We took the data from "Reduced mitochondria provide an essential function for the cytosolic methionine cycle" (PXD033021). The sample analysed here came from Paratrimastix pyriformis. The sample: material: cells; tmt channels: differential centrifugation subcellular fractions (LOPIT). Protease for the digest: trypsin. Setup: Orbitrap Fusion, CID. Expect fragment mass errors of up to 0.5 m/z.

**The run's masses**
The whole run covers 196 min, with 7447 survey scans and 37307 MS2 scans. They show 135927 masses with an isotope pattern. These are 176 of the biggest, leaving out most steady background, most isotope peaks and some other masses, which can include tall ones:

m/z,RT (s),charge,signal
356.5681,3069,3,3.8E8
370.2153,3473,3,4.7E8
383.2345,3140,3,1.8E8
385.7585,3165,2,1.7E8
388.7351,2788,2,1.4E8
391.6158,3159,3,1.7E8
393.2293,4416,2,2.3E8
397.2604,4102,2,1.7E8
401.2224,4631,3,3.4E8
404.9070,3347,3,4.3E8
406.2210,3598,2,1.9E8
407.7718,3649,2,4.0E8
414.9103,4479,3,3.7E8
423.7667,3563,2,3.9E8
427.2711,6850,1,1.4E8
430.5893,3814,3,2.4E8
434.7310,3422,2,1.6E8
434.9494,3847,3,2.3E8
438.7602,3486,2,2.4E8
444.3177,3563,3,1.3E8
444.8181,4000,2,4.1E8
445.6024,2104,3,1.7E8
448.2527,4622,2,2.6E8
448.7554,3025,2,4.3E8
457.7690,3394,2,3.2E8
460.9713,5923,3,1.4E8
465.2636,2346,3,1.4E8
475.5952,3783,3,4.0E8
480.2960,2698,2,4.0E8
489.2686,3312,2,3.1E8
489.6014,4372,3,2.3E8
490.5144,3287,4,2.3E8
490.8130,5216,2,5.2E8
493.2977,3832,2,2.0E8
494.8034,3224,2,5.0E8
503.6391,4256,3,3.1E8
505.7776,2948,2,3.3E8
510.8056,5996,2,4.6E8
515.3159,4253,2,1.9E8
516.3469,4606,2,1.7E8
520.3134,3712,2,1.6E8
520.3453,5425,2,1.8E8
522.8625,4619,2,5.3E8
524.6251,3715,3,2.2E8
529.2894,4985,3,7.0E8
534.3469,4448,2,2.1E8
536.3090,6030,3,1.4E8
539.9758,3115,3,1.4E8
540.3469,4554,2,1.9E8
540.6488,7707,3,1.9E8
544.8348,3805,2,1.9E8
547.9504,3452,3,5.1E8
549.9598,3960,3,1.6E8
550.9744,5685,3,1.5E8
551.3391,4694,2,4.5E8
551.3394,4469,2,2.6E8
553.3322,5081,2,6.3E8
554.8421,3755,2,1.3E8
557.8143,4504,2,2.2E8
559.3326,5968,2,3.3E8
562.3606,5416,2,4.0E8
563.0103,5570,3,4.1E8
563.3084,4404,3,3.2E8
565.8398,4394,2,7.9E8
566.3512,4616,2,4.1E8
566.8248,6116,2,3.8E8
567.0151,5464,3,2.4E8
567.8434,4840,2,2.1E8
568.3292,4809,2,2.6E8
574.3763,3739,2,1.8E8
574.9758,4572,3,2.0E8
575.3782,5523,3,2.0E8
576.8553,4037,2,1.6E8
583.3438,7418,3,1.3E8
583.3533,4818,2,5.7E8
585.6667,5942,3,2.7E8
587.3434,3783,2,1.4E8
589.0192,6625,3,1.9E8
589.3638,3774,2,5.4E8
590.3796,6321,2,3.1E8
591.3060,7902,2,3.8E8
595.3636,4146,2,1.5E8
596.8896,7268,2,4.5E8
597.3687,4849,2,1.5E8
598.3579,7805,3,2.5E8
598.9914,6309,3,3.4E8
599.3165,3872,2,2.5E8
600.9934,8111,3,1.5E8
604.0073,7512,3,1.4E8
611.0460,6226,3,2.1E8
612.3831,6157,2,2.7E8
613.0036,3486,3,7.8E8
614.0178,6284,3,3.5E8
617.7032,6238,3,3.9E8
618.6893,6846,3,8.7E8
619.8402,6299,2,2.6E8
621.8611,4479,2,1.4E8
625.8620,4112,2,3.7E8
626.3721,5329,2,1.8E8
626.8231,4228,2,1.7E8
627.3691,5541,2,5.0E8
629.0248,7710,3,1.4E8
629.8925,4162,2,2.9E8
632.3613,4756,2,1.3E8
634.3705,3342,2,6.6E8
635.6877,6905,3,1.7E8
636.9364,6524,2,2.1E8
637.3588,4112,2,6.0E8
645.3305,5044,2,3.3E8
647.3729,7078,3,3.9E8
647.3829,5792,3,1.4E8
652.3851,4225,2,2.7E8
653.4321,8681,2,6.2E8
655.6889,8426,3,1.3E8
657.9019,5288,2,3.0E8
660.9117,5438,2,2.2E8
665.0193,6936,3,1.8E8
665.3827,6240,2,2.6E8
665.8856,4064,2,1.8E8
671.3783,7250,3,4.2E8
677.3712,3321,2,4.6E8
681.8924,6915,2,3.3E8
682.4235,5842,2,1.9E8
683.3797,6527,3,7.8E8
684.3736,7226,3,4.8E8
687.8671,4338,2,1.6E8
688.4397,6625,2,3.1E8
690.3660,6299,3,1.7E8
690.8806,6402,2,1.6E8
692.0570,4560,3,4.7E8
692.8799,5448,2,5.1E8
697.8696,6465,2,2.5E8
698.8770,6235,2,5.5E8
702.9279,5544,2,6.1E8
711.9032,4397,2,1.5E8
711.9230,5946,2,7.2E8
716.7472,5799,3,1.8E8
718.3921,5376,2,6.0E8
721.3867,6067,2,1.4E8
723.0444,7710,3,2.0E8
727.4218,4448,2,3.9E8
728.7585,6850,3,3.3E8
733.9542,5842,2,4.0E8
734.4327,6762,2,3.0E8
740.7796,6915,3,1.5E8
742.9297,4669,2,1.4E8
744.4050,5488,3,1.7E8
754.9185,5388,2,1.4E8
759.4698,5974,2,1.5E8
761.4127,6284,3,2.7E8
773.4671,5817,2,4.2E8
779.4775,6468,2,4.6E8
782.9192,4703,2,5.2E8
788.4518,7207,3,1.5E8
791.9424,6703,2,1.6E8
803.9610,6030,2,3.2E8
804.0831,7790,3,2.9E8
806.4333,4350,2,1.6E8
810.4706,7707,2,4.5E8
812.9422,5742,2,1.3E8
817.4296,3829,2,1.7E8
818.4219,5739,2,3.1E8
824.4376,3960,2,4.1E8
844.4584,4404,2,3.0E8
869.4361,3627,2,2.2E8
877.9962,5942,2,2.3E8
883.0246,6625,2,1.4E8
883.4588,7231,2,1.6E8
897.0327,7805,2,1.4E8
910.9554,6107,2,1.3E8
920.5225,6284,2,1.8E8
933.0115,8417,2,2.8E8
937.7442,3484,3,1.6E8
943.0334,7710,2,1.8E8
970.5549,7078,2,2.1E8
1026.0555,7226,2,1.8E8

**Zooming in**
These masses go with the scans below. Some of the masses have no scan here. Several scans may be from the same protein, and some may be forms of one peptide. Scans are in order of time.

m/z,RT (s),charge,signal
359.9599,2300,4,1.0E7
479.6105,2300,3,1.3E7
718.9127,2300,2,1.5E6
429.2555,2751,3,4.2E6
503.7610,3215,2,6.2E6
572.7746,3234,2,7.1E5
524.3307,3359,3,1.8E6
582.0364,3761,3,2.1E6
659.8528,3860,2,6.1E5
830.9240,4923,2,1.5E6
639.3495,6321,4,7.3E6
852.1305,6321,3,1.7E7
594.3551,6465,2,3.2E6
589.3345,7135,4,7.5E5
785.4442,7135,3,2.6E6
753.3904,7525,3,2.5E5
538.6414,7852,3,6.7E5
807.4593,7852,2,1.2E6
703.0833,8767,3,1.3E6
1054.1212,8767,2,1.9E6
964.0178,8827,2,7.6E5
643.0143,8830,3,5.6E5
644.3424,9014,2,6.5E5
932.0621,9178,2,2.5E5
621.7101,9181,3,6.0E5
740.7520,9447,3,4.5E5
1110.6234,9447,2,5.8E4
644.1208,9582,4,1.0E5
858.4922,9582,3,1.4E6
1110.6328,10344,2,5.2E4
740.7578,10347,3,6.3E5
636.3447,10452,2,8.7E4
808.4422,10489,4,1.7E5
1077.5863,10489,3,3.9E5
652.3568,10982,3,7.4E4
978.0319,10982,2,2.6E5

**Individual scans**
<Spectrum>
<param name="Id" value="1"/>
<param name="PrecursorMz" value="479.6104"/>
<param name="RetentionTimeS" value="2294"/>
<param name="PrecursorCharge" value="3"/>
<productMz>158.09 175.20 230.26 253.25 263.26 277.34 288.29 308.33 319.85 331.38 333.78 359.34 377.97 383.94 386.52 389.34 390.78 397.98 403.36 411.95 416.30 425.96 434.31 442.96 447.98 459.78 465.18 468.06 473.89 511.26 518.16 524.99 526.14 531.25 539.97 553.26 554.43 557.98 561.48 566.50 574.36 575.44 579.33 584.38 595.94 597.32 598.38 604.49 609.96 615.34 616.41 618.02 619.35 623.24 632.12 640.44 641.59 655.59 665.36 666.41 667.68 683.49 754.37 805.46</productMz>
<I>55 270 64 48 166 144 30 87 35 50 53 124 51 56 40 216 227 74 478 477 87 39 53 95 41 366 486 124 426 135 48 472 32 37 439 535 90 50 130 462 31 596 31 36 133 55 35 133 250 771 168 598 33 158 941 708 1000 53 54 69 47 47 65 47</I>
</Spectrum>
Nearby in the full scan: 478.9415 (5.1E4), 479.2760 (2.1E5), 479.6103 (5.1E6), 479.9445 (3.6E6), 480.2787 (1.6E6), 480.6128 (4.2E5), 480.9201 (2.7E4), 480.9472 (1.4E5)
Interpreted peaks:
  175.20 y1 +R
  288.29 y2 +I
  389.34 y3 +T
  615.34 y5 +PE
  308.33 y5++
  386.52 y6++ +R
  442.96 y7++ +L
  511.26 y8++ +H
  539.97 y9++ +G
  359.34 b1 +[+229.1629]-E
  416.30 b2 +G
  553.26 b3 +H
  277.34 b3++
  666.41 b4 +L
  411.95 b5++ +R
  524.99 b7++ +PE
  575.44 b8++ +T
  632.12 b9++ +I
  158.09 y1-NH3
  566.50 b8-H2O++
  473.89 p-H2O+++
  554.43 b3 isotope
  616.41 y5 isotope
Top hit: [+229.1629]-EGHLRPETIR
Chance of being right: 0.99
Other possibilities: -
Source protein: RNA helicase (PAPYR_2619, A0ABQ8UPS0)

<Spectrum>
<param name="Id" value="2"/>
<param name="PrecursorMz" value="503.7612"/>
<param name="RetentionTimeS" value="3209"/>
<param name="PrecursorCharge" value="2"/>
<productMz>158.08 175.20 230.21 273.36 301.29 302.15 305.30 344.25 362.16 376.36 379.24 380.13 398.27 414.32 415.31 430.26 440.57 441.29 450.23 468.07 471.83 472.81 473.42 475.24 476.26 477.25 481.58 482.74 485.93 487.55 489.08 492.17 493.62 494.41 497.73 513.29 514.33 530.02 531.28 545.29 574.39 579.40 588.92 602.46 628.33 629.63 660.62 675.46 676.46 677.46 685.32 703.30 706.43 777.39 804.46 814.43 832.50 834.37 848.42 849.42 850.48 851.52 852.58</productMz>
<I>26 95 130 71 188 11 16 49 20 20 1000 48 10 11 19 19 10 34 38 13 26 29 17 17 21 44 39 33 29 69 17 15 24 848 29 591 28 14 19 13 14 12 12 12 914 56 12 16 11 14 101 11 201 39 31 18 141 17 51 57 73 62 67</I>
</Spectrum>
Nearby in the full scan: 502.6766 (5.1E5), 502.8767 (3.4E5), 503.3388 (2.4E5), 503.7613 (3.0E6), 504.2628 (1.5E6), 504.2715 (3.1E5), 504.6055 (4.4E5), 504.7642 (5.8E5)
Interpreted peaks:
  175.20 y1 +R
  379.24 y3 +GF
  494.41 y4 +D
  706.43 y6 +PD
  301.29 b1 +[+229.1629]-A
  513.29 b3 +PD
  628.33 b4 +D
  685.32 b5 +G
  832.50 b6 +F
  158.08 y1-NH3
  362.16 y3-NH3
  476.26 y4-H2O
  477.25 y4-NH3
  273.36 a1
  804.46 a6
  380.13 y3 isotope
  514.33 b3 isotope
Top hit: [+229.1629]-APDDGFR
Chance of being right: 0.99
Other possibilities: -
Source protein: V-type proton ATPase subunit C (PAPYR_2569, A0ABQ8USQ3)

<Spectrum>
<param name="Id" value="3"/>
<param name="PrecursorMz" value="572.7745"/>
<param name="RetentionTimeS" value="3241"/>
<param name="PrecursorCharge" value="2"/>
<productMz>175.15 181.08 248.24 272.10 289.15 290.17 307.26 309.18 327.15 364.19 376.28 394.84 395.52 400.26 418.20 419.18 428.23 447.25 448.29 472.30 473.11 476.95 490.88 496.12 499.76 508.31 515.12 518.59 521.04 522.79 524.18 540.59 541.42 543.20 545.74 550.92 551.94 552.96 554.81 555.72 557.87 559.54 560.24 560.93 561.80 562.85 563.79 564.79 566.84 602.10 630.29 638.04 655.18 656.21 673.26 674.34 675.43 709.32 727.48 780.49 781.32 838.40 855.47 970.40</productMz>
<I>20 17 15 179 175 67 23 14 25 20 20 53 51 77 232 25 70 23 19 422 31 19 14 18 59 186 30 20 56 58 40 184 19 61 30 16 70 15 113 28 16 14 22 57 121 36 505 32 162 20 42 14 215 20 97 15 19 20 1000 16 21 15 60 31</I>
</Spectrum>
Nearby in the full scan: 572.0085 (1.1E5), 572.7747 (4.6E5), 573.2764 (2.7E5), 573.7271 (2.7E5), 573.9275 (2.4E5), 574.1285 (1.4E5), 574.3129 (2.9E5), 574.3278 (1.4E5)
Interpreted peaks:
  175.15 y1 +R
  472.30 y4 +PTV
  543.20 y5 +A
  630.29 y6 +S
  727.48 y7 +P
  364.19 y7++
  855.47 y8 +Q
  428.23 y8++
  508.31 y9++ +C[+57.0215]
  418.20 b3 +[+42.0106]-SC[+57.0215]Q
  515.12 b4 +P
  602.10 b5 +S
  673.26 b6 +A
  970.40 b9 +PTV
  709.32 y7-H2O
  272.10 b2-H2O
  400.26 b3-H2O
  655.18 b6-H2O
  563.79 p-H2O++
  419.18 b3 isotope
  473.11 y4 isotope
  674.34 b6 isotope
Top hit: [+42.0106]-SC[+57.0215]QPSAPTVR
Chance of being right: 0.99
Other possibilities: -
Source protein: Serine hydroxymethyltransferase (PAPYR_5925, A0ABQ8UKY6)

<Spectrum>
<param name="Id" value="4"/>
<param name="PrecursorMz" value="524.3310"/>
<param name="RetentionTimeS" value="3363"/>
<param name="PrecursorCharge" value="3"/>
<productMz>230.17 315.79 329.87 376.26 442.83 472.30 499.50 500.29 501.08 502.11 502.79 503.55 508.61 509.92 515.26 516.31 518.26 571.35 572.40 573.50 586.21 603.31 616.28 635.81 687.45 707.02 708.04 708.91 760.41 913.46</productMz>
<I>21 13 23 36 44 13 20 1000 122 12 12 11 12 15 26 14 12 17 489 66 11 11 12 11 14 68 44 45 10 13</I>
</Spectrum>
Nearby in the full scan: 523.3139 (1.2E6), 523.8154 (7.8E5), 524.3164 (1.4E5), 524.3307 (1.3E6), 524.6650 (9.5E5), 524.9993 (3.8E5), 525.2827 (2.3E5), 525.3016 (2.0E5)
Interpreted peaks:
  376.26 y1 +K[+229.1629]
  572.40 y3 +PV
  687.45 y4 +D
  329.87 b2++ +[+229.1629]-AK[+229.1629]
  442.83 b4++ +PE
  500.29 b5++ +D
  573.50 y3 isotope
Top hit: [+229.1629]-AK[+229.1629]PEDPVK[+229.1629]
Chance of being right: 0.99
Other possibilities: -
Source protein: Nucleoside diphosphate kinase (PAPYR_7175, A0ABQ8UDL7)

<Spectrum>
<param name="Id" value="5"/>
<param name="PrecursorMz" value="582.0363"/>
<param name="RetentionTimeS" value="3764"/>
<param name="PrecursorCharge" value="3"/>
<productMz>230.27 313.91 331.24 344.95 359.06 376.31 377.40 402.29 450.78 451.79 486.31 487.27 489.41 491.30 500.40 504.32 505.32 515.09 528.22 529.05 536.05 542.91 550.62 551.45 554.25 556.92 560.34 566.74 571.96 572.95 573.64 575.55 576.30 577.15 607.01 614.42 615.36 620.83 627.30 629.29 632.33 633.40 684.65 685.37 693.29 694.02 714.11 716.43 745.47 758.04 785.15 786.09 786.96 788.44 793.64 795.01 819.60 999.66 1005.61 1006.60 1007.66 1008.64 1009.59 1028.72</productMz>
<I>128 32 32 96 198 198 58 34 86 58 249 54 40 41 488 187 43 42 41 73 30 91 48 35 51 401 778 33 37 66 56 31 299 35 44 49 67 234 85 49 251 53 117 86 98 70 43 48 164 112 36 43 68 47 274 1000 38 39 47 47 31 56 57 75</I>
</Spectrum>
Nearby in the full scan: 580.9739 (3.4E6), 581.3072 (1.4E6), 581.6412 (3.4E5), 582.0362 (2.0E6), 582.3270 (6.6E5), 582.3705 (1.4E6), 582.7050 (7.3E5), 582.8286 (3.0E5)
Interpreted peaks:
  376.31 y1 +K[+229.1629]
  504.32 y2 +Q
  632.33 y3 +Q
  745.47 y4 +I
  1028.72 y7 +PSV
  693.29 y8++ +K[+229.1629]
  716.43 b2 +[+229.1629]-EK[+229.1629]
  450.78 b4++ +PS
  999.66 b5 +V
  500.40 b5++
  556.92 b6++ +I
  620.83 b7++ +Q
  685.37 b8++ +Q
  486.31 y2-H2O
  614.42 y3-H2O
  615.36 y3-NH3
  331.24 a1
  359.06 b1 or b2++
  576.30 p-H2O+++
  377.40 y1 isotope
  505.32 y2 isotope
  633.40 y3 isotope
Top hit: [+229.1629]-EK[+229.1629]PSVIQQK[+229.1629]
Chance of being right: 0.99
Other possibilities: -
Source protein: RNA helicase (PAPYR_2619, A0ABQ8UPS0)

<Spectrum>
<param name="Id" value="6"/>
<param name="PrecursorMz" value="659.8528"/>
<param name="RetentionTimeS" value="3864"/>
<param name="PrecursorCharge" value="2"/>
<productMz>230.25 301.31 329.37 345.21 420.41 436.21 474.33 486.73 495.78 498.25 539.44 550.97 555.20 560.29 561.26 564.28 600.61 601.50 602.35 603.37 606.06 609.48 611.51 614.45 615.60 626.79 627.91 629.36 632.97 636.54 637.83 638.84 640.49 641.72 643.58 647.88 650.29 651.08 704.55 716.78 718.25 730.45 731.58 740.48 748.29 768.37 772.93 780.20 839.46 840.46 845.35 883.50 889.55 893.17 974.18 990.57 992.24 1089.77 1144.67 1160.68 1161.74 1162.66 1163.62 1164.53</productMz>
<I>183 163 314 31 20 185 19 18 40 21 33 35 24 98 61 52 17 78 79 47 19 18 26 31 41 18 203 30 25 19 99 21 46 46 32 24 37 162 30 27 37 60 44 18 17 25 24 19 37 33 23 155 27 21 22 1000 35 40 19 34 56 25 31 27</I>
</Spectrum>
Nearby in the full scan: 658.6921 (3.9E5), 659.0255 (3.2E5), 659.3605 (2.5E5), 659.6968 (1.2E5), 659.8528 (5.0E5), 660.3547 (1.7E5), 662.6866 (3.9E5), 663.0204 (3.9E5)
Interpreted peaks:
  436.21 y3 +C[+57.0215]TR
  990.57 y8
  495.78 y8++
  329.37 b1 +[+229.1629]-V
  539.44 b3 +PL
  640.49 b4 +T
  883.50 b6 +QD
  1144.67 b8 +C[+57.0215]T
  301.31 a1
  651.08 p-H2O++
Top hit: [+229.1629]-VPLTQDC[+57.0215]TR
Chance of being right: 0.90
Other possibilities: -
Source protein: Uncharacterized protein (PAPYR_2309, A0ABQ8UQ27)

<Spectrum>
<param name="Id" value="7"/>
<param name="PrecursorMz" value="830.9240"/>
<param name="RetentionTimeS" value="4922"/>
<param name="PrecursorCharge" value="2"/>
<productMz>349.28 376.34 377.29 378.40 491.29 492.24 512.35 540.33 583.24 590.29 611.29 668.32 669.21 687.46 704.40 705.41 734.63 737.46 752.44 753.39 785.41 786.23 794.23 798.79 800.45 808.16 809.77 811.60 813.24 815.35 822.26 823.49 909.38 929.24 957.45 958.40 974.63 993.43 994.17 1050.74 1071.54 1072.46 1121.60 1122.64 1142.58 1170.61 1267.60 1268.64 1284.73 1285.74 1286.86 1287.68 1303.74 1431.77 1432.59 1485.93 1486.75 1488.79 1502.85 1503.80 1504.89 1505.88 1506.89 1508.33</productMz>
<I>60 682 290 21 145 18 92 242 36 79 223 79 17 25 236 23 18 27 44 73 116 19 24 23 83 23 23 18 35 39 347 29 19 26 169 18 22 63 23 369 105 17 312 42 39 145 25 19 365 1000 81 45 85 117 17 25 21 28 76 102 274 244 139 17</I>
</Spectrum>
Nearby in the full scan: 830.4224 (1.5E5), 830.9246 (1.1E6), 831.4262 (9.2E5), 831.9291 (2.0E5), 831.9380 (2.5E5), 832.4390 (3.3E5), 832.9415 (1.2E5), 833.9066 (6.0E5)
Interpreted peaks:
  376.34 y1 +K[+229.1629]
  491.29 y2 +D
  590.29 y3 +V
  704.40 y4 +N
  993.43 y6 +C[+57.0215]E
  1050.74 y7 +G
  1121.60 y8 +A
  1284.73 y9 +Y
  377.29 b1 +[+229.1629]-F
  540.33 b2 +Y
  611.29 b3 +A
  668.32 b4 +G
  957.45 b6 +C[+57.0215]E
  1071.54 b7 +N
  1170.61 b8 +V
  1285.74 b9 +D
  687.46 y4-NH3
  349.28 a1
  512.35 a2
  800.45 a5
  1142.58 a8
  822.26 p-H2O++
  378.40 b1 isotope
  492.24 y2 isotope
  669.21 b4 isotope
  705.41 y4 isotope
  958.40 b6 isotope
  1072.46 b7 isotope
  1122.64 y8 isotope
  1286.86 b9 isotope
Top hit: [+229.1629]-FYAGC[+57.0215]ENVDK[+229.1629]
Chance of being right: 0.99
Other possibilities: -
Source protein: Serine hydroxymethyltransferase (PAPYR_5925, A0ABQ8UKY6)

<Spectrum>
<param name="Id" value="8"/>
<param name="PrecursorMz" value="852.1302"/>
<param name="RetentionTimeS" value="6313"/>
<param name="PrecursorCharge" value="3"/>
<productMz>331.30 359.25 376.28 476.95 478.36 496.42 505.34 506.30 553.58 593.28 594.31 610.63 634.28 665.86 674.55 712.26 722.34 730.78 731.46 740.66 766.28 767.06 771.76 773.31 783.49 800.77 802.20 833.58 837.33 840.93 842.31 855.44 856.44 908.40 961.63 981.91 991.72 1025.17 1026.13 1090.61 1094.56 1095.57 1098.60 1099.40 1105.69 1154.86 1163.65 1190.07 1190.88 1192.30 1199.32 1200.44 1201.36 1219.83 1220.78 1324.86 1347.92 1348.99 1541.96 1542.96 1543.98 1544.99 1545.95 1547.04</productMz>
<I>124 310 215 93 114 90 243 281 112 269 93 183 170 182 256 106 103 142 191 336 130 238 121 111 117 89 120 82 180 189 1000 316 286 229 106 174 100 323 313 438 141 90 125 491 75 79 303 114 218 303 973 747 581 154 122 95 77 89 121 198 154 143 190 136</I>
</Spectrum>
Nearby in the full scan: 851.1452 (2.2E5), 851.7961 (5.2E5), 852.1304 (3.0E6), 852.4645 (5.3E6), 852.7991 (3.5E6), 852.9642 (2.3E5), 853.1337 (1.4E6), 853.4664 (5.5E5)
Interpreted peaks:
  376.28 y1 +K[+229.1629]
  505.34 y2 +E
  634.28 y3 +E
  991.72 y4 +K[+229.1629]
  496.42 y4++
  1105.69 y5 +N
  553.58 y5++
  1219.83 y6 +N
  610.63 y6++
  1347.92 y7 +Q
  674.55 y7++
  802.20 y10++ +AAL
  908.40 y12++ +DP
  981.91 y13++ +F
  1025.17 y14++ +S
  1098.60 y15++ +F
  359.25 b1 +[+229.1629]-E
  506.30 b2 +F
  593.28 b3 +S
  855.44 b5 +FD
  476.95 b6++ +P
  1094.56 b8 +AA
  722.34 b4-H2O
  837.33 b5-H2O
  331.30 a1
  478.36 a2
  594.31 b3 isotope
  1095.57 b8 isotope
  1220.78 y6 isotope
Top hit: [+229.1629]-EFSFDPAALQNNK[+229.1629]EEK[+229.1629]
Chance of being right: 0.99
Other possibilities: -
Source protein: V-type proton ATPase subunit C (PAPYR_2569, A0ABQ8USQ3)

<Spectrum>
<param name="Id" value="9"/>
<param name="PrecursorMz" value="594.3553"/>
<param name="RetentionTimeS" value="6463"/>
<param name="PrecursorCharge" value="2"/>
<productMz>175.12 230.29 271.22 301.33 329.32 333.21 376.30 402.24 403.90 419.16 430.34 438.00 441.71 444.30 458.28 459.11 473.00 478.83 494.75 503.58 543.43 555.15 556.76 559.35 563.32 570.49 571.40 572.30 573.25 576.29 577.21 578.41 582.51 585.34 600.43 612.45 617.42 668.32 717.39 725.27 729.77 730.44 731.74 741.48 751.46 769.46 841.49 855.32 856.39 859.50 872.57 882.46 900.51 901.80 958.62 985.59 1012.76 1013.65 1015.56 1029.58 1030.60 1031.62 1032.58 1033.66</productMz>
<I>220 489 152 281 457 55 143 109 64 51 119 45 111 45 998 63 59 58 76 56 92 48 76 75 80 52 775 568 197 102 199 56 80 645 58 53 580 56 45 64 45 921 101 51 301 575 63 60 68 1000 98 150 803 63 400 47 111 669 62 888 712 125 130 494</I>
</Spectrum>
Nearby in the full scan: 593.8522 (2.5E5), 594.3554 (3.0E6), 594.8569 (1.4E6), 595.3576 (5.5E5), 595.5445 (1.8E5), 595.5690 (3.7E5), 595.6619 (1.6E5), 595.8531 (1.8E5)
Interpreted peaks:
  175.12 y1 +R
  419.16 y3 +ML
  617.42 y5 +PT
  730.44 y6 +L
  859.50 y7 +E
  329.32 b1 +[+229.1629]-V
  458.28 b2 +E
  571.40 b3 +L
  668.32 b4 +P
  769.46 b5 +T
  900.51 b6 +M
  1013.65 b7 +L
  271.22 y2-NH3
  402.24 y3-NH3
  600.43 y5-NH3
  841.49 y7-H2O
  751.46 b5-H2O
  882.46 b6-H2O
  301.33 a1
  430.34 a2
  543.43 a3
  741.48 a5
  872.57 a6
  985.59 a7
  585.34 p-H2O++
  459.11 b2 isotope
Top hit: [+229.1629]-VELPTMLR
Chance of being right: 0.99
Other possibilities: -
Source protein: Pollen coat oleosin-glycine rich protein (PAPYR_2885, A0ABQ8USG3)

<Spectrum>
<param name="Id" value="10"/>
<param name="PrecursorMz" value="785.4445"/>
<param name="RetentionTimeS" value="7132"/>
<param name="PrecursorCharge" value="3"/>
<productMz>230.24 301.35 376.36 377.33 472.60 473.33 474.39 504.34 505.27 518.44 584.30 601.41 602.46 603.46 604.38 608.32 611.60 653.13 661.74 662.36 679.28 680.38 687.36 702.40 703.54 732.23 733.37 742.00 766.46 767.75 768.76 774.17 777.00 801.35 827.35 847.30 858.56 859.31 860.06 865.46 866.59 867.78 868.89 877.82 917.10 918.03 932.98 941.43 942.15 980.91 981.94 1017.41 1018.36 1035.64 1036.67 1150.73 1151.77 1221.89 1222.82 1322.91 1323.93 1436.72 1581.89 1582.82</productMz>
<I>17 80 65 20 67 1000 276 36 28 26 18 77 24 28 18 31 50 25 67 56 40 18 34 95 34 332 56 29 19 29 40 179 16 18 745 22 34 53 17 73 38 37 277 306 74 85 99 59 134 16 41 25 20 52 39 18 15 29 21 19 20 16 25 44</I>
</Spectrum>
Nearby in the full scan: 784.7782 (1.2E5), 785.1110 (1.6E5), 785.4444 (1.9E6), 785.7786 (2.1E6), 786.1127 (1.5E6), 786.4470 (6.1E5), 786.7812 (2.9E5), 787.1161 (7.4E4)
Interpreted peaks:
  376.36 y1 +K[+229.1629]
  473.33 y2 +P
  601.41 y3 +Q
  702.40 y4 +T
  608.32 b4
  766.46 b6 +AS
  1035.64 b9 +VGL
  518.44 b9++
  1150.73 b10 +D
  611.60 b11++ +A
  742.00 b13++ +TC[+57.0215]
  827.35 b15++ +AV
  877.82 b16++ +T
  941.43 b17++ +Q
  868.89 b16-H2O++ or b16-NH3++
  932.98 b17-H2O++ or b17-NH3++
  377.33 y1 isotope
  474.39 y2 isotope
  703.54 y4 isotope
  1036.67 b9 isotope
  1151.77 b10 isotope
Top hit: [+229.1629]-APPIASVGLDATC[+57.0215]AVTQPK[+229.1629]
Chance of being right: 0.99
Other possibilities: -
Source protein: Pollen coat oleosin-glycine rich protein (PAPYR_2885, A0ABQ8USG3)

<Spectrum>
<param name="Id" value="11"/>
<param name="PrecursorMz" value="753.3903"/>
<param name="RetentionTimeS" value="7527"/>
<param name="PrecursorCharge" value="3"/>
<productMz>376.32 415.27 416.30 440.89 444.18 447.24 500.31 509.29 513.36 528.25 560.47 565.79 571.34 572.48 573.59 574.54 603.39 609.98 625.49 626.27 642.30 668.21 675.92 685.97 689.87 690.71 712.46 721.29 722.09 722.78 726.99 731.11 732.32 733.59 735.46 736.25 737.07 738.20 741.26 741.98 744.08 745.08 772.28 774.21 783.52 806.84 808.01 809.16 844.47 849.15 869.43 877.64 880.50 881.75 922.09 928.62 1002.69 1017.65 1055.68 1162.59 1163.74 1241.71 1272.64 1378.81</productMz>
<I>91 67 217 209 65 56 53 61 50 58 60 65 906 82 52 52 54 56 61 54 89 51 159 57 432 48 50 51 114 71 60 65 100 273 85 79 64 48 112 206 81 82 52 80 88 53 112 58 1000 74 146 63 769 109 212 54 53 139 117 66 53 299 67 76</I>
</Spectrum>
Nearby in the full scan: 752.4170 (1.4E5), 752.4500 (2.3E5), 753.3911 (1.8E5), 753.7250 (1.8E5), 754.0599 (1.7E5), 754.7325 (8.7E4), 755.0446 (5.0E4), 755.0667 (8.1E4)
Interpreted peaks:
  571.34 y5
  783.52 y7 +PD
  880.50 y8 +P
  440.89 y8++
  1017.65 y9 +H
  509.29 y9++
  922.09 y15++
  416.30 b2 +[+229.1629]-AD
  513.36 b3 +P
  642.30 b4 +E
  869.43 b6 +LN
  1055.68 b7 +W
  1241.71 b8 +W
  1378.81 b9 +H
  689.87 b9++
  844.47 b12++ +PPD
  500.31 y9-H2O++
  572.48 y5 isotope
Top hit: [+229.1629]-ADPELNWWHPPDPSVLR
Chance of being right: 0.99
Other possibilities: -
Source protein: Uncharacterized protein (PAPYR_2309, A0ABQ8UQ27)

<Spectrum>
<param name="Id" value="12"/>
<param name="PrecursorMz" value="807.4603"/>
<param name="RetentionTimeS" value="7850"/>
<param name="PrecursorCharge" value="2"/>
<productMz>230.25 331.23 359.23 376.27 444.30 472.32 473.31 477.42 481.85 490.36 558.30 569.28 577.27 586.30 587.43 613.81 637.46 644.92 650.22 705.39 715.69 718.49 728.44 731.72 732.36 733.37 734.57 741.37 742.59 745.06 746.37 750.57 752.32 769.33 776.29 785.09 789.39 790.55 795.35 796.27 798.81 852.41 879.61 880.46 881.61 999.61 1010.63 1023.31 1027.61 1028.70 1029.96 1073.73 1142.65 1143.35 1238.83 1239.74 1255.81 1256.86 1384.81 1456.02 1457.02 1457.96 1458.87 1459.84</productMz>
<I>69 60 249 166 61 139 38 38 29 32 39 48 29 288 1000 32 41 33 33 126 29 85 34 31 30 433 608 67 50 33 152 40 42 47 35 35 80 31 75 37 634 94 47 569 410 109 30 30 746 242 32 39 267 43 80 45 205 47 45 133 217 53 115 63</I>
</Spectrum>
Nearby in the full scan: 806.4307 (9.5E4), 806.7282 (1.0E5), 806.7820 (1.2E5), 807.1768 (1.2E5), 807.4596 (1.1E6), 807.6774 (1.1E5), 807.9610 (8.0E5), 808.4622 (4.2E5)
Interpreted peaks:
  376.27 y1 +K[+229.1629]
  490.36 y2 +N
  587.43 y3 +P
  734.57 y4 +F
  1142.65 y7 +NFF
  1255.81 y8 +I
  359.23 b1 +[+229.1629]-E
  472.32 b2 +I
  586.30 b3 +N
  733.37 b4 +F
  880.46 b5 +F
  1027.61 b6 +F
  331.23 a1
  444.30 a2
  558.30 a3
  705.39 a4
  999.61 a6
  1238.83 b8 or y8-NH3
  798.81 p-H2O++
  1256.86 y8 isotope
Top hit: [+229.1629]-EINFFFPNK[+229.1629]
Chance of being right: 0.99
Other possibilities: -
Source protein: Nucleoside diphosphate kinase (PAPYR_7175, A0ABQ8UDL7)

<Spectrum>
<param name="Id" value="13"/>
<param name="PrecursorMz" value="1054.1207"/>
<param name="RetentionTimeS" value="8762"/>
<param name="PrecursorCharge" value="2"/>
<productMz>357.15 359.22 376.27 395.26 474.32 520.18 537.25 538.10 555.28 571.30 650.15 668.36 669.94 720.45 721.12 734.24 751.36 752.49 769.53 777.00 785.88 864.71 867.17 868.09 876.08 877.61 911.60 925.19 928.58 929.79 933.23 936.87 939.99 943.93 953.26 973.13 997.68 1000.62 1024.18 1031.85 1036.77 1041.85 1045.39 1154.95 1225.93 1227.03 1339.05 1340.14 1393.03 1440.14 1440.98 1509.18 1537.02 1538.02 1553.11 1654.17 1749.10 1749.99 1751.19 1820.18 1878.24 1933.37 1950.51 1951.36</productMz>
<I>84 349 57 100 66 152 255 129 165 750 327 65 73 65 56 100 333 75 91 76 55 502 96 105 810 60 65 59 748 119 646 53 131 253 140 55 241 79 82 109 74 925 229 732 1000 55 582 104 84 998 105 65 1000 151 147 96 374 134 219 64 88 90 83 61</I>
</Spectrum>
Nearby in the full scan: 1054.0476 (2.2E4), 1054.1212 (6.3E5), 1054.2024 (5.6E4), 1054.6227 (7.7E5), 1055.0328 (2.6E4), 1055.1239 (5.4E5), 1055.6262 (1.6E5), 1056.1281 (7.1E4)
Interpreted peaks:
  359.22 y3 +ALR
  474.32 y4 +D
  571.30 y5 +P
  928.58 y6 +K[+229.1629]
  1041.85 y7 +L
  1154.95 y8 +I
  1225.93 y9 +A
  1339.05 y10 +L
  669.94 y10++
  1440.14 y11 +T
  720.45 y11++
  1553.11 y12 +L
  777.00 y12++
  1654.17 y13 +T
  1751.19 y14 +P
  876.08 y14++
  933.23 y15++ +N
  997.68 y16++ +E
  357.15 b3 +[+42.0106]-AEN
  555.28 b5 +PT
  668.36 b6 +L
  769.53 b7 +T
  1537.02 b12
  1749.10 b14 +PD
  1820.18 b15 +A
  1933.37 b16 +L
  911.60 y6-NH3
  867.17 y14-H2O++
  537.25 b5-H2O
  751.36 b7-H2O
  1509.18 a12
  1045.39 p-H2O++
  1227.03 y9 isotope
  1340.14 y10 isotope
  1440.98 y11 isotope
  1538.02 b12 isotope
  1749.99 b14 isotope
Top hit: [+42.0106]-AENPTLTLAILK[+229.1629]PDALR
Chance of being right: 0.99
Other possibilities: -
Source protein: Nucleoside diphosphate kinase (PAPYR_7175, A0ABQ8UDL7)

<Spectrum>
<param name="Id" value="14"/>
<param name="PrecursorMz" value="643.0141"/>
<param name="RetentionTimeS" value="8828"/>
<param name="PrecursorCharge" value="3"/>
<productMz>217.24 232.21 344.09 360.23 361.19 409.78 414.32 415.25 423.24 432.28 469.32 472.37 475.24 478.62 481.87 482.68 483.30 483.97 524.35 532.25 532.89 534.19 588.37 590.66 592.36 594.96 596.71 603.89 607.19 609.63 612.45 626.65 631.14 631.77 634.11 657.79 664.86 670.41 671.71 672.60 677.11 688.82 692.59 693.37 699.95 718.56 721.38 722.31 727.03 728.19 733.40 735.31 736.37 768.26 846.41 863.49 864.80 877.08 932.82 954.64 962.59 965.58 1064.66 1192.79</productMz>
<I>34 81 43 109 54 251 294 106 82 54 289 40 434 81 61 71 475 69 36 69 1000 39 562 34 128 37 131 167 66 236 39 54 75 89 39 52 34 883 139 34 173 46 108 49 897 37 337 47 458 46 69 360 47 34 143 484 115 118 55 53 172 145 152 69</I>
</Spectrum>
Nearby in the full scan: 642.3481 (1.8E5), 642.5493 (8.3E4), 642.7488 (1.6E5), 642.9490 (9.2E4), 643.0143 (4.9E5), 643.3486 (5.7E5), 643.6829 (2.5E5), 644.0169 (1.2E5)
Interpreted peaks:
  232.21 y2 +GR
  360.23 y3 +Q
  475.24 y4 +D
  588.37 y5 +I
  735.31 y6 +F
  863.49 y7 +Q
  432.28 y7++
  962.59 y8 +V
  481.87 y8++
  603.89 y10++ +PF
  721.38 b4
  409.78 b5++ +P
  965.58 b6 +F
  483.30 b6++
  1064.66 b7 +V
  532.89 b7++
  1192.79 b8 +Q
  596.71 b8++
  670.41 b9++ +F
  727.03 b10++ +I
  877.08 b13++ +DQG
  423.24 y7-H2O++
  594.96 y10-H2O++
  722.31 b4 isotope
  736.37 y6 isotope
Top hit: [+229.1629]-TYINPFVQFIDQGR
Chance of being right: 0.99
Other possibilities: -
Source protein: Uncharacterized protein (PAPYR_8662, A0ABQ8UA87)

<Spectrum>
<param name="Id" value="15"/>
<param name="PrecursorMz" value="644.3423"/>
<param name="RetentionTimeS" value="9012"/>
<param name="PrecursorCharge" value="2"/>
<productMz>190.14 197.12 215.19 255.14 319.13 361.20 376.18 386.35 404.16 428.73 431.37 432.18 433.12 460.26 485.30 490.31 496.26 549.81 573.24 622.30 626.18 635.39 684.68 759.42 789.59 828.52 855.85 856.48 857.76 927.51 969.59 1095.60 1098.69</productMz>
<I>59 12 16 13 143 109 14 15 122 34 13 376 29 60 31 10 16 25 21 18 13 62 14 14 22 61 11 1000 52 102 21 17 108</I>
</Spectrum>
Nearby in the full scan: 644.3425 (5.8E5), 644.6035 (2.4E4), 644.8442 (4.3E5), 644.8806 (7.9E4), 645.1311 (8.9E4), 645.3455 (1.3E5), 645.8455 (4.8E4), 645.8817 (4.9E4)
Interpreted peaks:
  361.20 y3 +SVR
  460.26 y4 +V
  573.24 y5 +I
  856.48 y7 +PW
  428.73 y7++
  969.59 y8 +I
  485.30 y8++
  1098.69 y9 +E
  549.81 y9++
  190.14 b1 +[+42.0106]-M[+15.9949]
  319.13 b2 +E
  432.18 b3 +I
  828.52 b6 +PWI
  927.51 b7 +V
  1095.60 b9-H2O
  404.16 a3
  635.39 p-H2O++
  433.12 b3 isotope
Top hit: [+42.0106]-M[+15.9949]EIPWIVSVR
Chance of being right: 0.99
Other possibilities: -
Source protein: V-type proton ATPase subunit C (PAPYR_2569, A0ABQ8USQ3)

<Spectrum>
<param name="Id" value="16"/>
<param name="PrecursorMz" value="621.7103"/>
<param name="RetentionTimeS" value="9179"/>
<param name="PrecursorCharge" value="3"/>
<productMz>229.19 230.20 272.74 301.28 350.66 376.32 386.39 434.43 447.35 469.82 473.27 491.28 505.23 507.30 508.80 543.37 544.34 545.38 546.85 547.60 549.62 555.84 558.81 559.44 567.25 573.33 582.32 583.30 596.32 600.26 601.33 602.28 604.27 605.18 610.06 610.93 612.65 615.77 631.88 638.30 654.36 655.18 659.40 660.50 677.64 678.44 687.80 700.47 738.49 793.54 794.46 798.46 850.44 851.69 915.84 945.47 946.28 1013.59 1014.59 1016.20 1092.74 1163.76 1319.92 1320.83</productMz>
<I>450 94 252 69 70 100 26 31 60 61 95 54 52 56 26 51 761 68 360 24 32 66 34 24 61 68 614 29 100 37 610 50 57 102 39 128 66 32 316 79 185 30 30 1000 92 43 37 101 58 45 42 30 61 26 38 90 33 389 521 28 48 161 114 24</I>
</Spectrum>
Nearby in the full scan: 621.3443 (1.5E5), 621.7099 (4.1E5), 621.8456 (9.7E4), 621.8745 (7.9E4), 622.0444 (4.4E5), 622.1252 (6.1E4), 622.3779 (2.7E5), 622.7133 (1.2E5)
Interpreted peaks:
  376.32 y1 +K[+229.1629]
  447.35 y2 +A
  544.34 y3 +P
  272.74 y3++
  601.33 y4 +G
  301.28 y4++
  700.47 y5 +V
  386.39 y6++ +A
  798.46 b6
  945.47 b7 +F
  473.27 b7++
  1092.74 b8 +F
  546.85 b8++
  1163.76 b9 +A
  582.32 b9++
  631.88 b10++ +V
  1319.92 b11 +G
  660.50 b11++
  545.38 y3 isotope
  602.28 y4 isotope
  946.28 b7 isotope
  1320.83 b11 isotope
Top hit: [+229.1629]-LLLGGDFFAVGPAK[+229.1629]
Chance of being right: 0.99
Other possibilities: -
Source protein: Pollen coat oleosin-glycine rich protein (PAPYR_2885, A0ABQ8USG3)

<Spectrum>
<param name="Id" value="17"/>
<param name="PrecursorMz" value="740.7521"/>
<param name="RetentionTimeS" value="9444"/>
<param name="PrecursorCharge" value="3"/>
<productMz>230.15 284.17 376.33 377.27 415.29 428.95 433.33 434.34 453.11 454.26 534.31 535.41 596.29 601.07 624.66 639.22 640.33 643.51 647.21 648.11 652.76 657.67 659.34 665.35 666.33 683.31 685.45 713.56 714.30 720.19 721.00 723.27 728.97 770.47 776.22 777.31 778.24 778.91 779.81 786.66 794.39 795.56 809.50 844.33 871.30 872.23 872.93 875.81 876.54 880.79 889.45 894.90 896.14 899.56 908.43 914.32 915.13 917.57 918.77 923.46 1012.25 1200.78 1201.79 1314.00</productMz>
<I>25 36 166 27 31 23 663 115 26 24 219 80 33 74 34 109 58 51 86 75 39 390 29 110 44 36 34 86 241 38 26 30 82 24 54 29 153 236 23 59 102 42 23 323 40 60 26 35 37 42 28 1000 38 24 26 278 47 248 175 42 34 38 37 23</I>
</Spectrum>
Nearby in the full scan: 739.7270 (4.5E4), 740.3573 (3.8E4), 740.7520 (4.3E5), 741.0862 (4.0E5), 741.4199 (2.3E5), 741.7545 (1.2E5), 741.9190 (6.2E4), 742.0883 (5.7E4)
Interpreted peaks:
  376.33 y1 +K[+229.1629]
  433.33 y2 +G
  534.31 y3 +T
  665.35 y4 +M
  794.39 y5 +E
  685.45 b5
  786.66 b6 +T
  917.57 b7 +M
  1200.78 b10 +PAD
  601.07 b10++
  657.67 b11++ +I
  714.30 b12++ +L
  778.91 b13++ +E
  844.33 b14++ +M
  894.90 b15++ +T
  415.29 y2-H2O
  899.56 b7-H2O
  914.32 b16-H2O++
  377.27 y1 isotope
  434.34 y2 isotope
  535.41 y3 isotope
  666.33 y4 isotope
  795.56 y5 isotope
  918.77 b7 isotope
Top hit: [+229.1629]-ALLSATMPADILEMTGK[+229.1629]
Chance of being right: 0.99
Other possibilities: -
Source protein: RNA helicase (PAPYR_2619, A0ABQ8UPS0)

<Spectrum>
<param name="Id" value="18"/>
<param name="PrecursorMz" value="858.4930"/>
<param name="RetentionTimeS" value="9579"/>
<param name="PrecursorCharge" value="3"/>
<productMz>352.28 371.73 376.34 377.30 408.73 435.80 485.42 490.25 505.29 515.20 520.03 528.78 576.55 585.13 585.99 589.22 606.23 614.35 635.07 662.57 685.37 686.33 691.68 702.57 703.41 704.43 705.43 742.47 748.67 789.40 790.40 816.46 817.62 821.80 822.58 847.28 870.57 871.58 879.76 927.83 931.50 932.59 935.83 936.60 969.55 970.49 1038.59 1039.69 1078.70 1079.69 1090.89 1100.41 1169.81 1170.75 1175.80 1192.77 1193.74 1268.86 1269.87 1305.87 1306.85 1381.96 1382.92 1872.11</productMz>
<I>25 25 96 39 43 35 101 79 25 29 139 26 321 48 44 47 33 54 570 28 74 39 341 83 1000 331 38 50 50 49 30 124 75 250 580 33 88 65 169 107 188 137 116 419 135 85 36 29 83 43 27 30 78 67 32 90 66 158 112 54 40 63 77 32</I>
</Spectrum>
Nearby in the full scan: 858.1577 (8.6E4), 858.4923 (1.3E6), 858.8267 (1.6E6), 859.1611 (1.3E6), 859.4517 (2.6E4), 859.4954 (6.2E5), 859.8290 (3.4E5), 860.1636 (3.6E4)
Interpreted peaks:
  376.34 y1 +K[+229.1629]
  505.29 y2 +E
  703.41 y4 +PT
  352.28 y4++
  816.46 y5 +L
  408.73 y5++
  931.50 y6 +D
  1078.70 y7 +F
  1192.77 y8 +N
  1305.87 y9 +I
  515.20 b3 +[+229.1629]-GID
  614.35 b4 +V
  742.47 b5 +Q
  870.57 b6 +Q
  969.55 b7 +V
  485.42 b7++
  1169.81 b9 +SL
  1268.86 b10 +V
  635.07 b10++
  1381.96 b11 +I
  691.68 b11++
  748.67 b12++ +N
  821.80 b13++ +F
  879.76 b14++ +D
  935.83 b15++ +L
  685.37 y4-H2O
  1175.80 y8-NH3
  1038.59 b8-H2O
  576.55 b9-H2O++
  1090.89 b18-H2O++
  686.33 y4-H2O isotope
  704.43 y4 isotope
  817.62 y5 isotope
  932.59 y6 isotope
  970.49 b7 isotope
  1079.69 y7 isotope
  1170.75 b9 isotope
  1193.74 y8 isotope
  1269.87 b10 isotope
  1306.85 y9 isotope
Top hit: [+229.1629]-GIDVQQVSLVINFDLPTEK[+229.1629]
Chance of being right: 0.99
Other possibilities: -
Source protein: RNA helicase (PAPYR_2619, A0ABQ8UPS0)

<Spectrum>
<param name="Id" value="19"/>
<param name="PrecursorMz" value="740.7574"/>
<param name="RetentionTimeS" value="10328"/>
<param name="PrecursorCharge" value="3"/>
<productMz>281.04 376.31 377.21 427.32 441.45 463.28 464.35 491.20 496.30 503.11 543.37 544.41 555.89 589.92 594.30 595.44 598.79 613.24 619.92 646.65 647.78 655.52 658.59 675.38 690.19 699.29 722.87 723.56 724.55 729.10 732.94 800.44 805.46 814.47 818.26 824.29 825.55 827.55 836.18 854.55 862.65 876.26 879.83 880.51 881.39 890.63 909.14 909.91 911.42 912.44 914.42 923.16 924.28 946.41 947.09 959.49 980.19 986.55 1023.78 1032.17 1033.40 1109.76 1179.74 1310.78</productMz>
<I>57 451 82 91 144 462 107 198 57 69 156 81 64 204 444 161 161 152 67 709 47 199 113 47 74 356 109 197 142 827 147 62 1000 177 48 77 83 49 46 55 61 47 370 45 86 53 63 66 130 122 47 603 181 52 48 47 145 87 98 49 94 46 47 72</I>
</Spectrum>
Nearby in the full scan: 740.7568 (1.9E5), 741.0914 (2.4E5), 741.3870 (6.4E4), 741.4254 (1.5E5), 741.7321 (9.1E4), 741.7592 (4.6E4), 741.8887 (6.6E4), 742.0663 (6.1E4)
Interpreted peaks:
  376.31 y1 +K[+229.1629]
  463.28 y2 +S
  594.30 y3 +M
  723.56 y4 +E
  824.29 y5 +T
  911.42 y6 +S
  543.37 b3 +[+229.1629]-LSI
  441.45 b6++ +PQI
  1109.76 b8 +VE
  598.79 b9++ +S
  655.52 b10++ +I
  699.29 b11++ +S
  879.83 b14++ +TEM
  923.16 b15++ +S
  1179.74 b9-NH3
  589.92 b9-H2O++
  646.65 b10-H2O++
  377.21 y1 isotope
  464.35 y2 isotope
  595.44 y3 isotope
Top hit: [+229.1629]-LSIPQIVESISTEMSK[+229.1629]
Chance of being right: 0.99
Other possibilities: -
Source protein: V-type proton ATPase subunit C (PAPYR_2569, A0ABQ8USQ3)

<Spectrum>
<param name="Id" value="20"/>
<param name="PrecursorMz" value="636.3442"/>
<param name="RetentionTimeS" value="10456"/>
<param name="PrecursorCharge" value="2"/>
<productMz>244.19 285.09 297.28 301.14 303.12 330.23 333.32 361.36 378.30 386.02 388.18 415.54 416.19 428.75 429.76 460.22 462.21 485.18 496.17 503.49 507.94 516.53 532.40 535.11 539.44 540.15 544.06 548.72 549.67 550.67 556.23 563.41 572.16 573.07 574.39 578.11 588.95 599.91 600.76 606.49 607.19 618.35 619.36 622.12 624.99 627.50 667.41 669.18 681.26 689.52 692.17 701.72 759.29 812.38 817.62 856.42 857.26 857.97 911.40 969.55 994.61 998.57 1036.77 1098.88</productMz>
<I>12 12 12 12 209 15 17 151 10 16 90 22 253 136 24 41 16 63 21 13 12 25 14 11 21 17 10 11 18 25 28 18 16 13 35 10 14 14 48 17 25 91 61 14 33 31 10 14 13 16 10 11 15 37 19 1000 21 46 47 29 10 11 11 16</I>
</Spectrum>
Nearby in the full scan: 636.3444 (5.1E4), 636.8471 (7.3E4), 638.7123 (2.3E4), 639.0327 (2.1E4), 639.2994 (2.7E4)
Against scan 15, this peptide measures about 16.00 Da lighter. The peaks in common include that scan's y3, y4, y7, y7++ and y8. Moved by the same mass: scan 15's b2 to 303.12, b3 to 416.19, b6 to 812.38, b7 to 911.40.
Interpreted peaks:
  361.36 y3 +SVR
  460.22 y4 +V
  856.42 y7 +PWI
  428.75 y7++
  969.55 y8 +I
  303.12 b2 +[+42.0106]-ME
  416.19 b3 +I
  812.38 b6 +PWI
  911.40 b7 +V
  556.23 y5-NH3
  496.17 b4-NH3
  388.18 a3
  485.18 a4
  627.50 p-H2O++
  857.26 y7 isotope
Top hit: [+42.0106]-MEIPWIVSVR
Chance of being right: 0.99
Other possibilities: -
Source protein: V-type proton ATPase subunit C (PAPYR_2569, A0ABQ8USQ3)

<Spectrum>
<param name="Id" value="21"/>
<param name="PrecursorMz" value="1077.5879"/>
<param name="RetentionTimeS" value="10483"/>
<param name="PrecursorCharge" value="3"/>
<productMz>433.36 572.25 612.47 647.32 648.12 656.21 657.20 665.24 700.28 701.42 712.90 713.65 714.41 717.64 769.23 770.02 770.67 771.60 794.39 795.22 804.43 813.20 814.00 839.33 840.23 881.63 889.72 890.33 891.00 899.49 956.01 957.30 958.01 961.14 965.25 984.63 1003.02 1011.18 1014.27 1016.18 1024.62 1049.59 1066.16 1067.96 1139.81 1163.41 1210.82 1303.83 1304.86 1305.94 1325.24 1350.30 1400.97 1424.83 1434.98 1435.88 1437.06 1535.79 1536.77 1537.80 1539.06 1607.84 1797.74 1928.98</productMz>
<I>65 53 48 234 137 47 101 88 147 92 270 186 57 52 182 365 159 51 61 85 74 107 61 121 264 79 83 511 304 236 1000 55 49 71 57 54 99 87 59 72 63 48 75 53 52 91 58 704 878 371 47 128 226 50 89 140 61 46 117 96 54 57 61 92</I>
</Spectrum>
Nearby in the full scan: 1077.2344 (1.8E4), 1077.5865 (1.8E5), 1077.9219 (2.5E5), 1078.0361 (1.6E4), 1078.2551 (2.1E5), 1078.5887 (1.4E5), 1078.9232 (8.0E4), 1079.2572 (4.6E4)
Relative to scan 17, this peptide measures about 1010.51 Da heavier. Shared peaks include scan 17's y2, y4 and y5.
Interpreted peaks:
  433.36 y2 +GK[+229.1629]
  665.24 y4 +MT
  794.39 y5 +E
  1303.83 y10
  1434.98 y11 +M
  1535.79 y12 +T
  572.25 b3 +[+229.1629]-QTL
  700.28 b4 +Q
  1139.81 b8
  1424.83 b11 +TAL
  712.90 b11++
  813.20 b13++ +LS
  899.49 b15++ +AT
  647.32 y4-H2O
  1607.84 b13-NH3
  795.22 y13-H2O++ or y13-NH3++
  839.33 b14-H2O++ or y14-NH3++
  890.33 b15-H2O++ or y6-NH3
  956.01 b16-H2O++ or b16-NH3++
Top hit: [+229.1629]-QTLQPDVQTALLSATMPADILEMTGK[+229.1629]
Chance of being right: 0.99
Other possibilities: -
Source protein: RNA helicase (PAPYR_2619, A0ABQ8UPS0)

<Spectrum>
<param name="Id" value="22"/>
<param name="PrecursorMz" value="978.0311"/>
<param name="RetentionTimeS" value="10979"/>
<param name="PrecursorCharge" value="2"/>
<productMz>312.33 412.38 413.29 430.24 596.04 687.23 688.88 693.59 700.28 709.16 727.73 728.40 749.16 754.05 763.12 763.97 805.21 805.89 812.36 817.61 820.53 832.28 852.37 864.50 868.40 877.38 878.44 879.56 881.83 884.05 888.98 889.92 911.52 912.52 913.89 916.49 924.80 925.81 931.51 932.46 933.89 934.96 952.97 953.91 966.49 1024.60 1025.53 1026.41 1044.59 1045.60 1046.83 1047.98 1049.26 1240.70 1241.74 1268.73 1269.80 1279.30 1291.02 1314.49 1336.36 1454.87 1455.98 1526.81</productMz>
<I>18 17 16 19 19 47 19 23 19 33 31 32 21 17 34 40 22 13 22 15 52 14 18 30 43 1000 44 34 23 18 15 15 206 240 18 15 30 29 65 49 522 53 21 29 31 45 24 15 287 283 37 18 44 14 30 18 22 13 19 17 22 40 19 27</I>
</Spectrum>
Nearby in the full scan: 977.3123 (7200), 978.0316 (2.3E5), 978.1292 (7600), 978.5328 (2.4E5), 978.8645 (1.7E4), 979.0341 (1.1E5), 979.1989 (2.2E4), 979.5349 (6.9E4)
Interpreted peaks:
  430.24 y4
  911.52 y9
  1024.60 y10 +L
  931.51 b6
  1044.59 b7 +L
  1240.70 b9 +PV
  1454.87 b11 +DV
  932.46 b6 isotope
  1025.53 y10 isotope
  1455.98 b11 isotope
Top hit: [+229.1629]-NTEIDELPVDVANLLA
Chance of being right: 0.90
Other possibilities: -
Source protein: RNA helicase (PAPYR_2619, A0ABQ8UPS0)

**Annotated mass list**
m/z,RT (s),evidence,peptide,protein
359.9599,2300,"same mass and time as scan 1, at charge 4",[+229.1629]-EGHLRPETIR,RNA helicase (A0ABQ8UPS0)
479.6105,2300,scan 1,[+229.1629]-EGHLRPETIR,RNA helicase (A0ABQ8UPS0)
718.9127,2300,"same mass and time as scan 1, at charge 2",[+229.1629]-EGHLRPETIR,RNA helicase (A0ABQ8UPS0)
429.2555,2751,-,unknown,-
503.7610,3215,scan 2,[+229.1629]-APDDGFR,V-type proton ATPase subunit C (A0ABQ8USQ3)
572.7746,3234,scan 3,[+42.0106]-SC[+57.0215]QPSAPTVR,Serine hydroxymethyltransferase (A0ABQ8UKY6)
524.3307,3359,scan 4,[+229.1629]-AK[+229.1629]PEDPVK[+229.1629],Nucleoside diphosphate kinase (A0ABQ8UDL7)
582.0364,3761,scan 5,[+229.1629]-EK[+229.1629]PSVIQQK[+229.1629],RNA helicase (A0ABQ8UPS0)
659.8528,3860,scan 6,[+229.1629]-VPLTQDC[+57.0215]TR,Uncharacterized protein (A0ABQ8UQ27)
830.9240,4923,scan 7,[+229.1629]-FYAGC[+57.0215]ENVDK[+229.1629],Serine hydroxymethyltransferase (A0ABQ8UKY6)
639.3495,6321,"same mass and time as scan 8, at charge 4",[+229.1629]-EFSFDPAALQNNK[+229.1629]EEK[+229.1629],V-type proton ATPase subunit C (A0ABQ8USQ3)
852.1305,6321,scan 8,[+229.1629]-EFSFDPAALQNNK[+229.1629]EEK[+229.1629],V-type proton ATPase subunit C (A0ABQ8USQ3)
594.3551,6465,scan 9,[+229.1629]-VELPTMLR,Pollen coat oleosin-glycine rich protein (A0ABQ8USG3)
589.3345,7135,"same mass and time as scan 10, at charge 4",[+229.1629]-APPIASVGLDATC[+57.0215]AVTQPK[+229.1629],Pollen coat oleosin-glycine rich protein (A0ABQ8USG3)
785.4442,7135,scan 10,[+229.1629]-APPIASVGLDATC[+57.0215]AVTQPK[+229.1629],Pollen coat oleosin-glycine rich protein (A0ABQ8USG3)
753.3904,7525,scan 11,[+229.1629]-ADPELNWWHPPDPSVLR,Uncharacterized protein (A0ABQ8UQ27)
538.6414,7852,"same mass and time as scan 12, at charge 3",[+229.1629]-EINFFFPNK[+229.1629],Nucleoside diphosphate kinase (A0ABQ8UDL7)
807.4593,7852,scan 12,[+229.1629]-EINFFFPNK[+229.1629],Nucleoside diphosphate kinase (A0ABQ8UDL7)
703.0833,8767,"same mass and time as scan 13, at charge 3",[+42.0106]-AENPTLTLAILK[+229.1629]PDALR,Nucleoside diphosphate kinase (A0ABQ8UDL7)
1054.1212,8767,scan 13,[+42.0106]-AENPTLTLAILK[+229.1629]PDALR,Nucleoside diphosphate kinase (A0ABQ8UDL7)
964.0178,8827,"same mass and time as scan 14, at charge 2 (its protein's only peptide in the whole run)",[+229.1629]-TYINPFVQFIDQGR,Uncharacterized protein (A0ABQ8UA87) (rests on one peptide)
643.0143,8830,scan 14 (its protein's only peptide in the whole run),[+229.1629]-TYINPFVQFIDQGR,Uncharacterized protein (A0ABQ8UA87) (rests on one peptide)
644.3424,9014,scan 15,[+42.0106]-M[+15.9949]EIPWIVSVR,V-type proton ATPase subunit C (A0ABQ8USQ3)
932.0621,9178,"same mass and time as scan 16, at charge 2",[+229.1629]-LLLGGDFFAVGPAK[+229.1629],Pollen coat oleosin-glycine rich protein (A0ABQ8USG3)
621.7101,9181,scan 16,[+229.1629]-LLLGGDFFAVGPAK[+229.1629],Pollen coat oleosin-glycine rich protein (A0ABQ8USG3)
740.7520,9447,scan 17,[+229.1629]-ALLSATMPADILEMTGK[+229.1629],RNA helicase (A0ABQ8UPS0)
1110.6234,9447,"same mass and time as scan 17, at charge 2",[+229.1629]-ALLSATMPADILEMTGK[+229.1629],RNA helicase (A0ABQ8UPS0)
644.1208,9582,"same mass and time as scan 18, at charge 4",[+229.1629]-GIDVQQVSLVINFDLPTEK[+229.1629],RNA helicase (A0ABQ8UPS0)
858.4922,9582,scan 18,[+229.1629]-GIDVQQVSLVINFDLPTEK[+229.1629],RNA helicase (A0ABQ8UPS0)
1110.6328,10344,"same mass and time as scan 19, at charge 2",[+229.1629]-LSIPQIVESISTEMSK[+229.1629],V-type proton ATPase subunit C (A0ABQ8USQ3)
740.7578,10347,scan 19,[+229.1629]-LSIPQIVESISTEMSK[+229.1629],V-type proton ATPase subunit C (A0ABQ8USQ3)
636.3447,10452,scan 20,[+42.0106]-MEIPWIVSVR,V-type proton ATPase subunit C (A0ABQ8USQ3)
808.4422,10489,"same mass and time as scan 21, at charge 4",[+229.1629]-QTLQPDVQTALLSATMPADILEMTGK[+229.1629],RNA helicase (A0ABQ8UPS0)
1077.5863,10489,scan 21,[+229.1629]-QTLQPDVQTALLSATMPADILEMTGK[+229.1629],RNA helicase (A0ABQ8UPS0)
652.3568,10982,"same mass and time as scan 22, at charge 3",[+229.1629]-NTEIDELPVDVANLLA,RNA helicase (A0ABQ8UPS0)
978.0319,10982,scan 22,[+229.1629]-NTEIDELPVDVANLLA,RNA helicase (A0ABQ8UPS0)

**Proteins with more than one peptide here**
- Scans 1, 5, 17, 18, 21 and 22: 6 peptides of RNA helicase (PAPYR_2619, A0ABQ8UPS0). These scans cover residues 55-63, 170-179, 203-228, 337-355 and 394-409 of its 409 residues.
- Scans 2, 8, 15, 19 and 20: 4 peptides of V-type proton ATPase subunit C (PAPYR_2569, A0ABQ8USQ3). These scans cover residues 1-10, 14-20, 109-124 and 242-257 of its 385 residues.
- Scans 3 and 7: 2 peptides of Serine hydroxymethyltransferase (PAPYR_5925, A0ABQ8UKY6). These scans cover residues 2-11 and 98-107 of its 539 residues.
- Scans 4, 12 and 13: 3 peptides of Nucleoside diphosphate kinase (PAPYR_7175, A0ABQ8UDL7). These scans cover residues 2-18, 133-141 and 174-181 of its 209 residues.
- Scans 6 and 11: 2 peptides of Uncharacterized protein (PAPYR_2309, A0ABQ8UQ27). These scans cover residues 553-569 and 725-733 of its 934 residues.
- Scans 9, 10 and 16: 3 peptides of Pollen coat oleosin-glycine rich protein (PAPYR_2885, A0ABQ8USG3). These scans cover residues 209-216, 529-542 and 627-645 of its 2351 residues.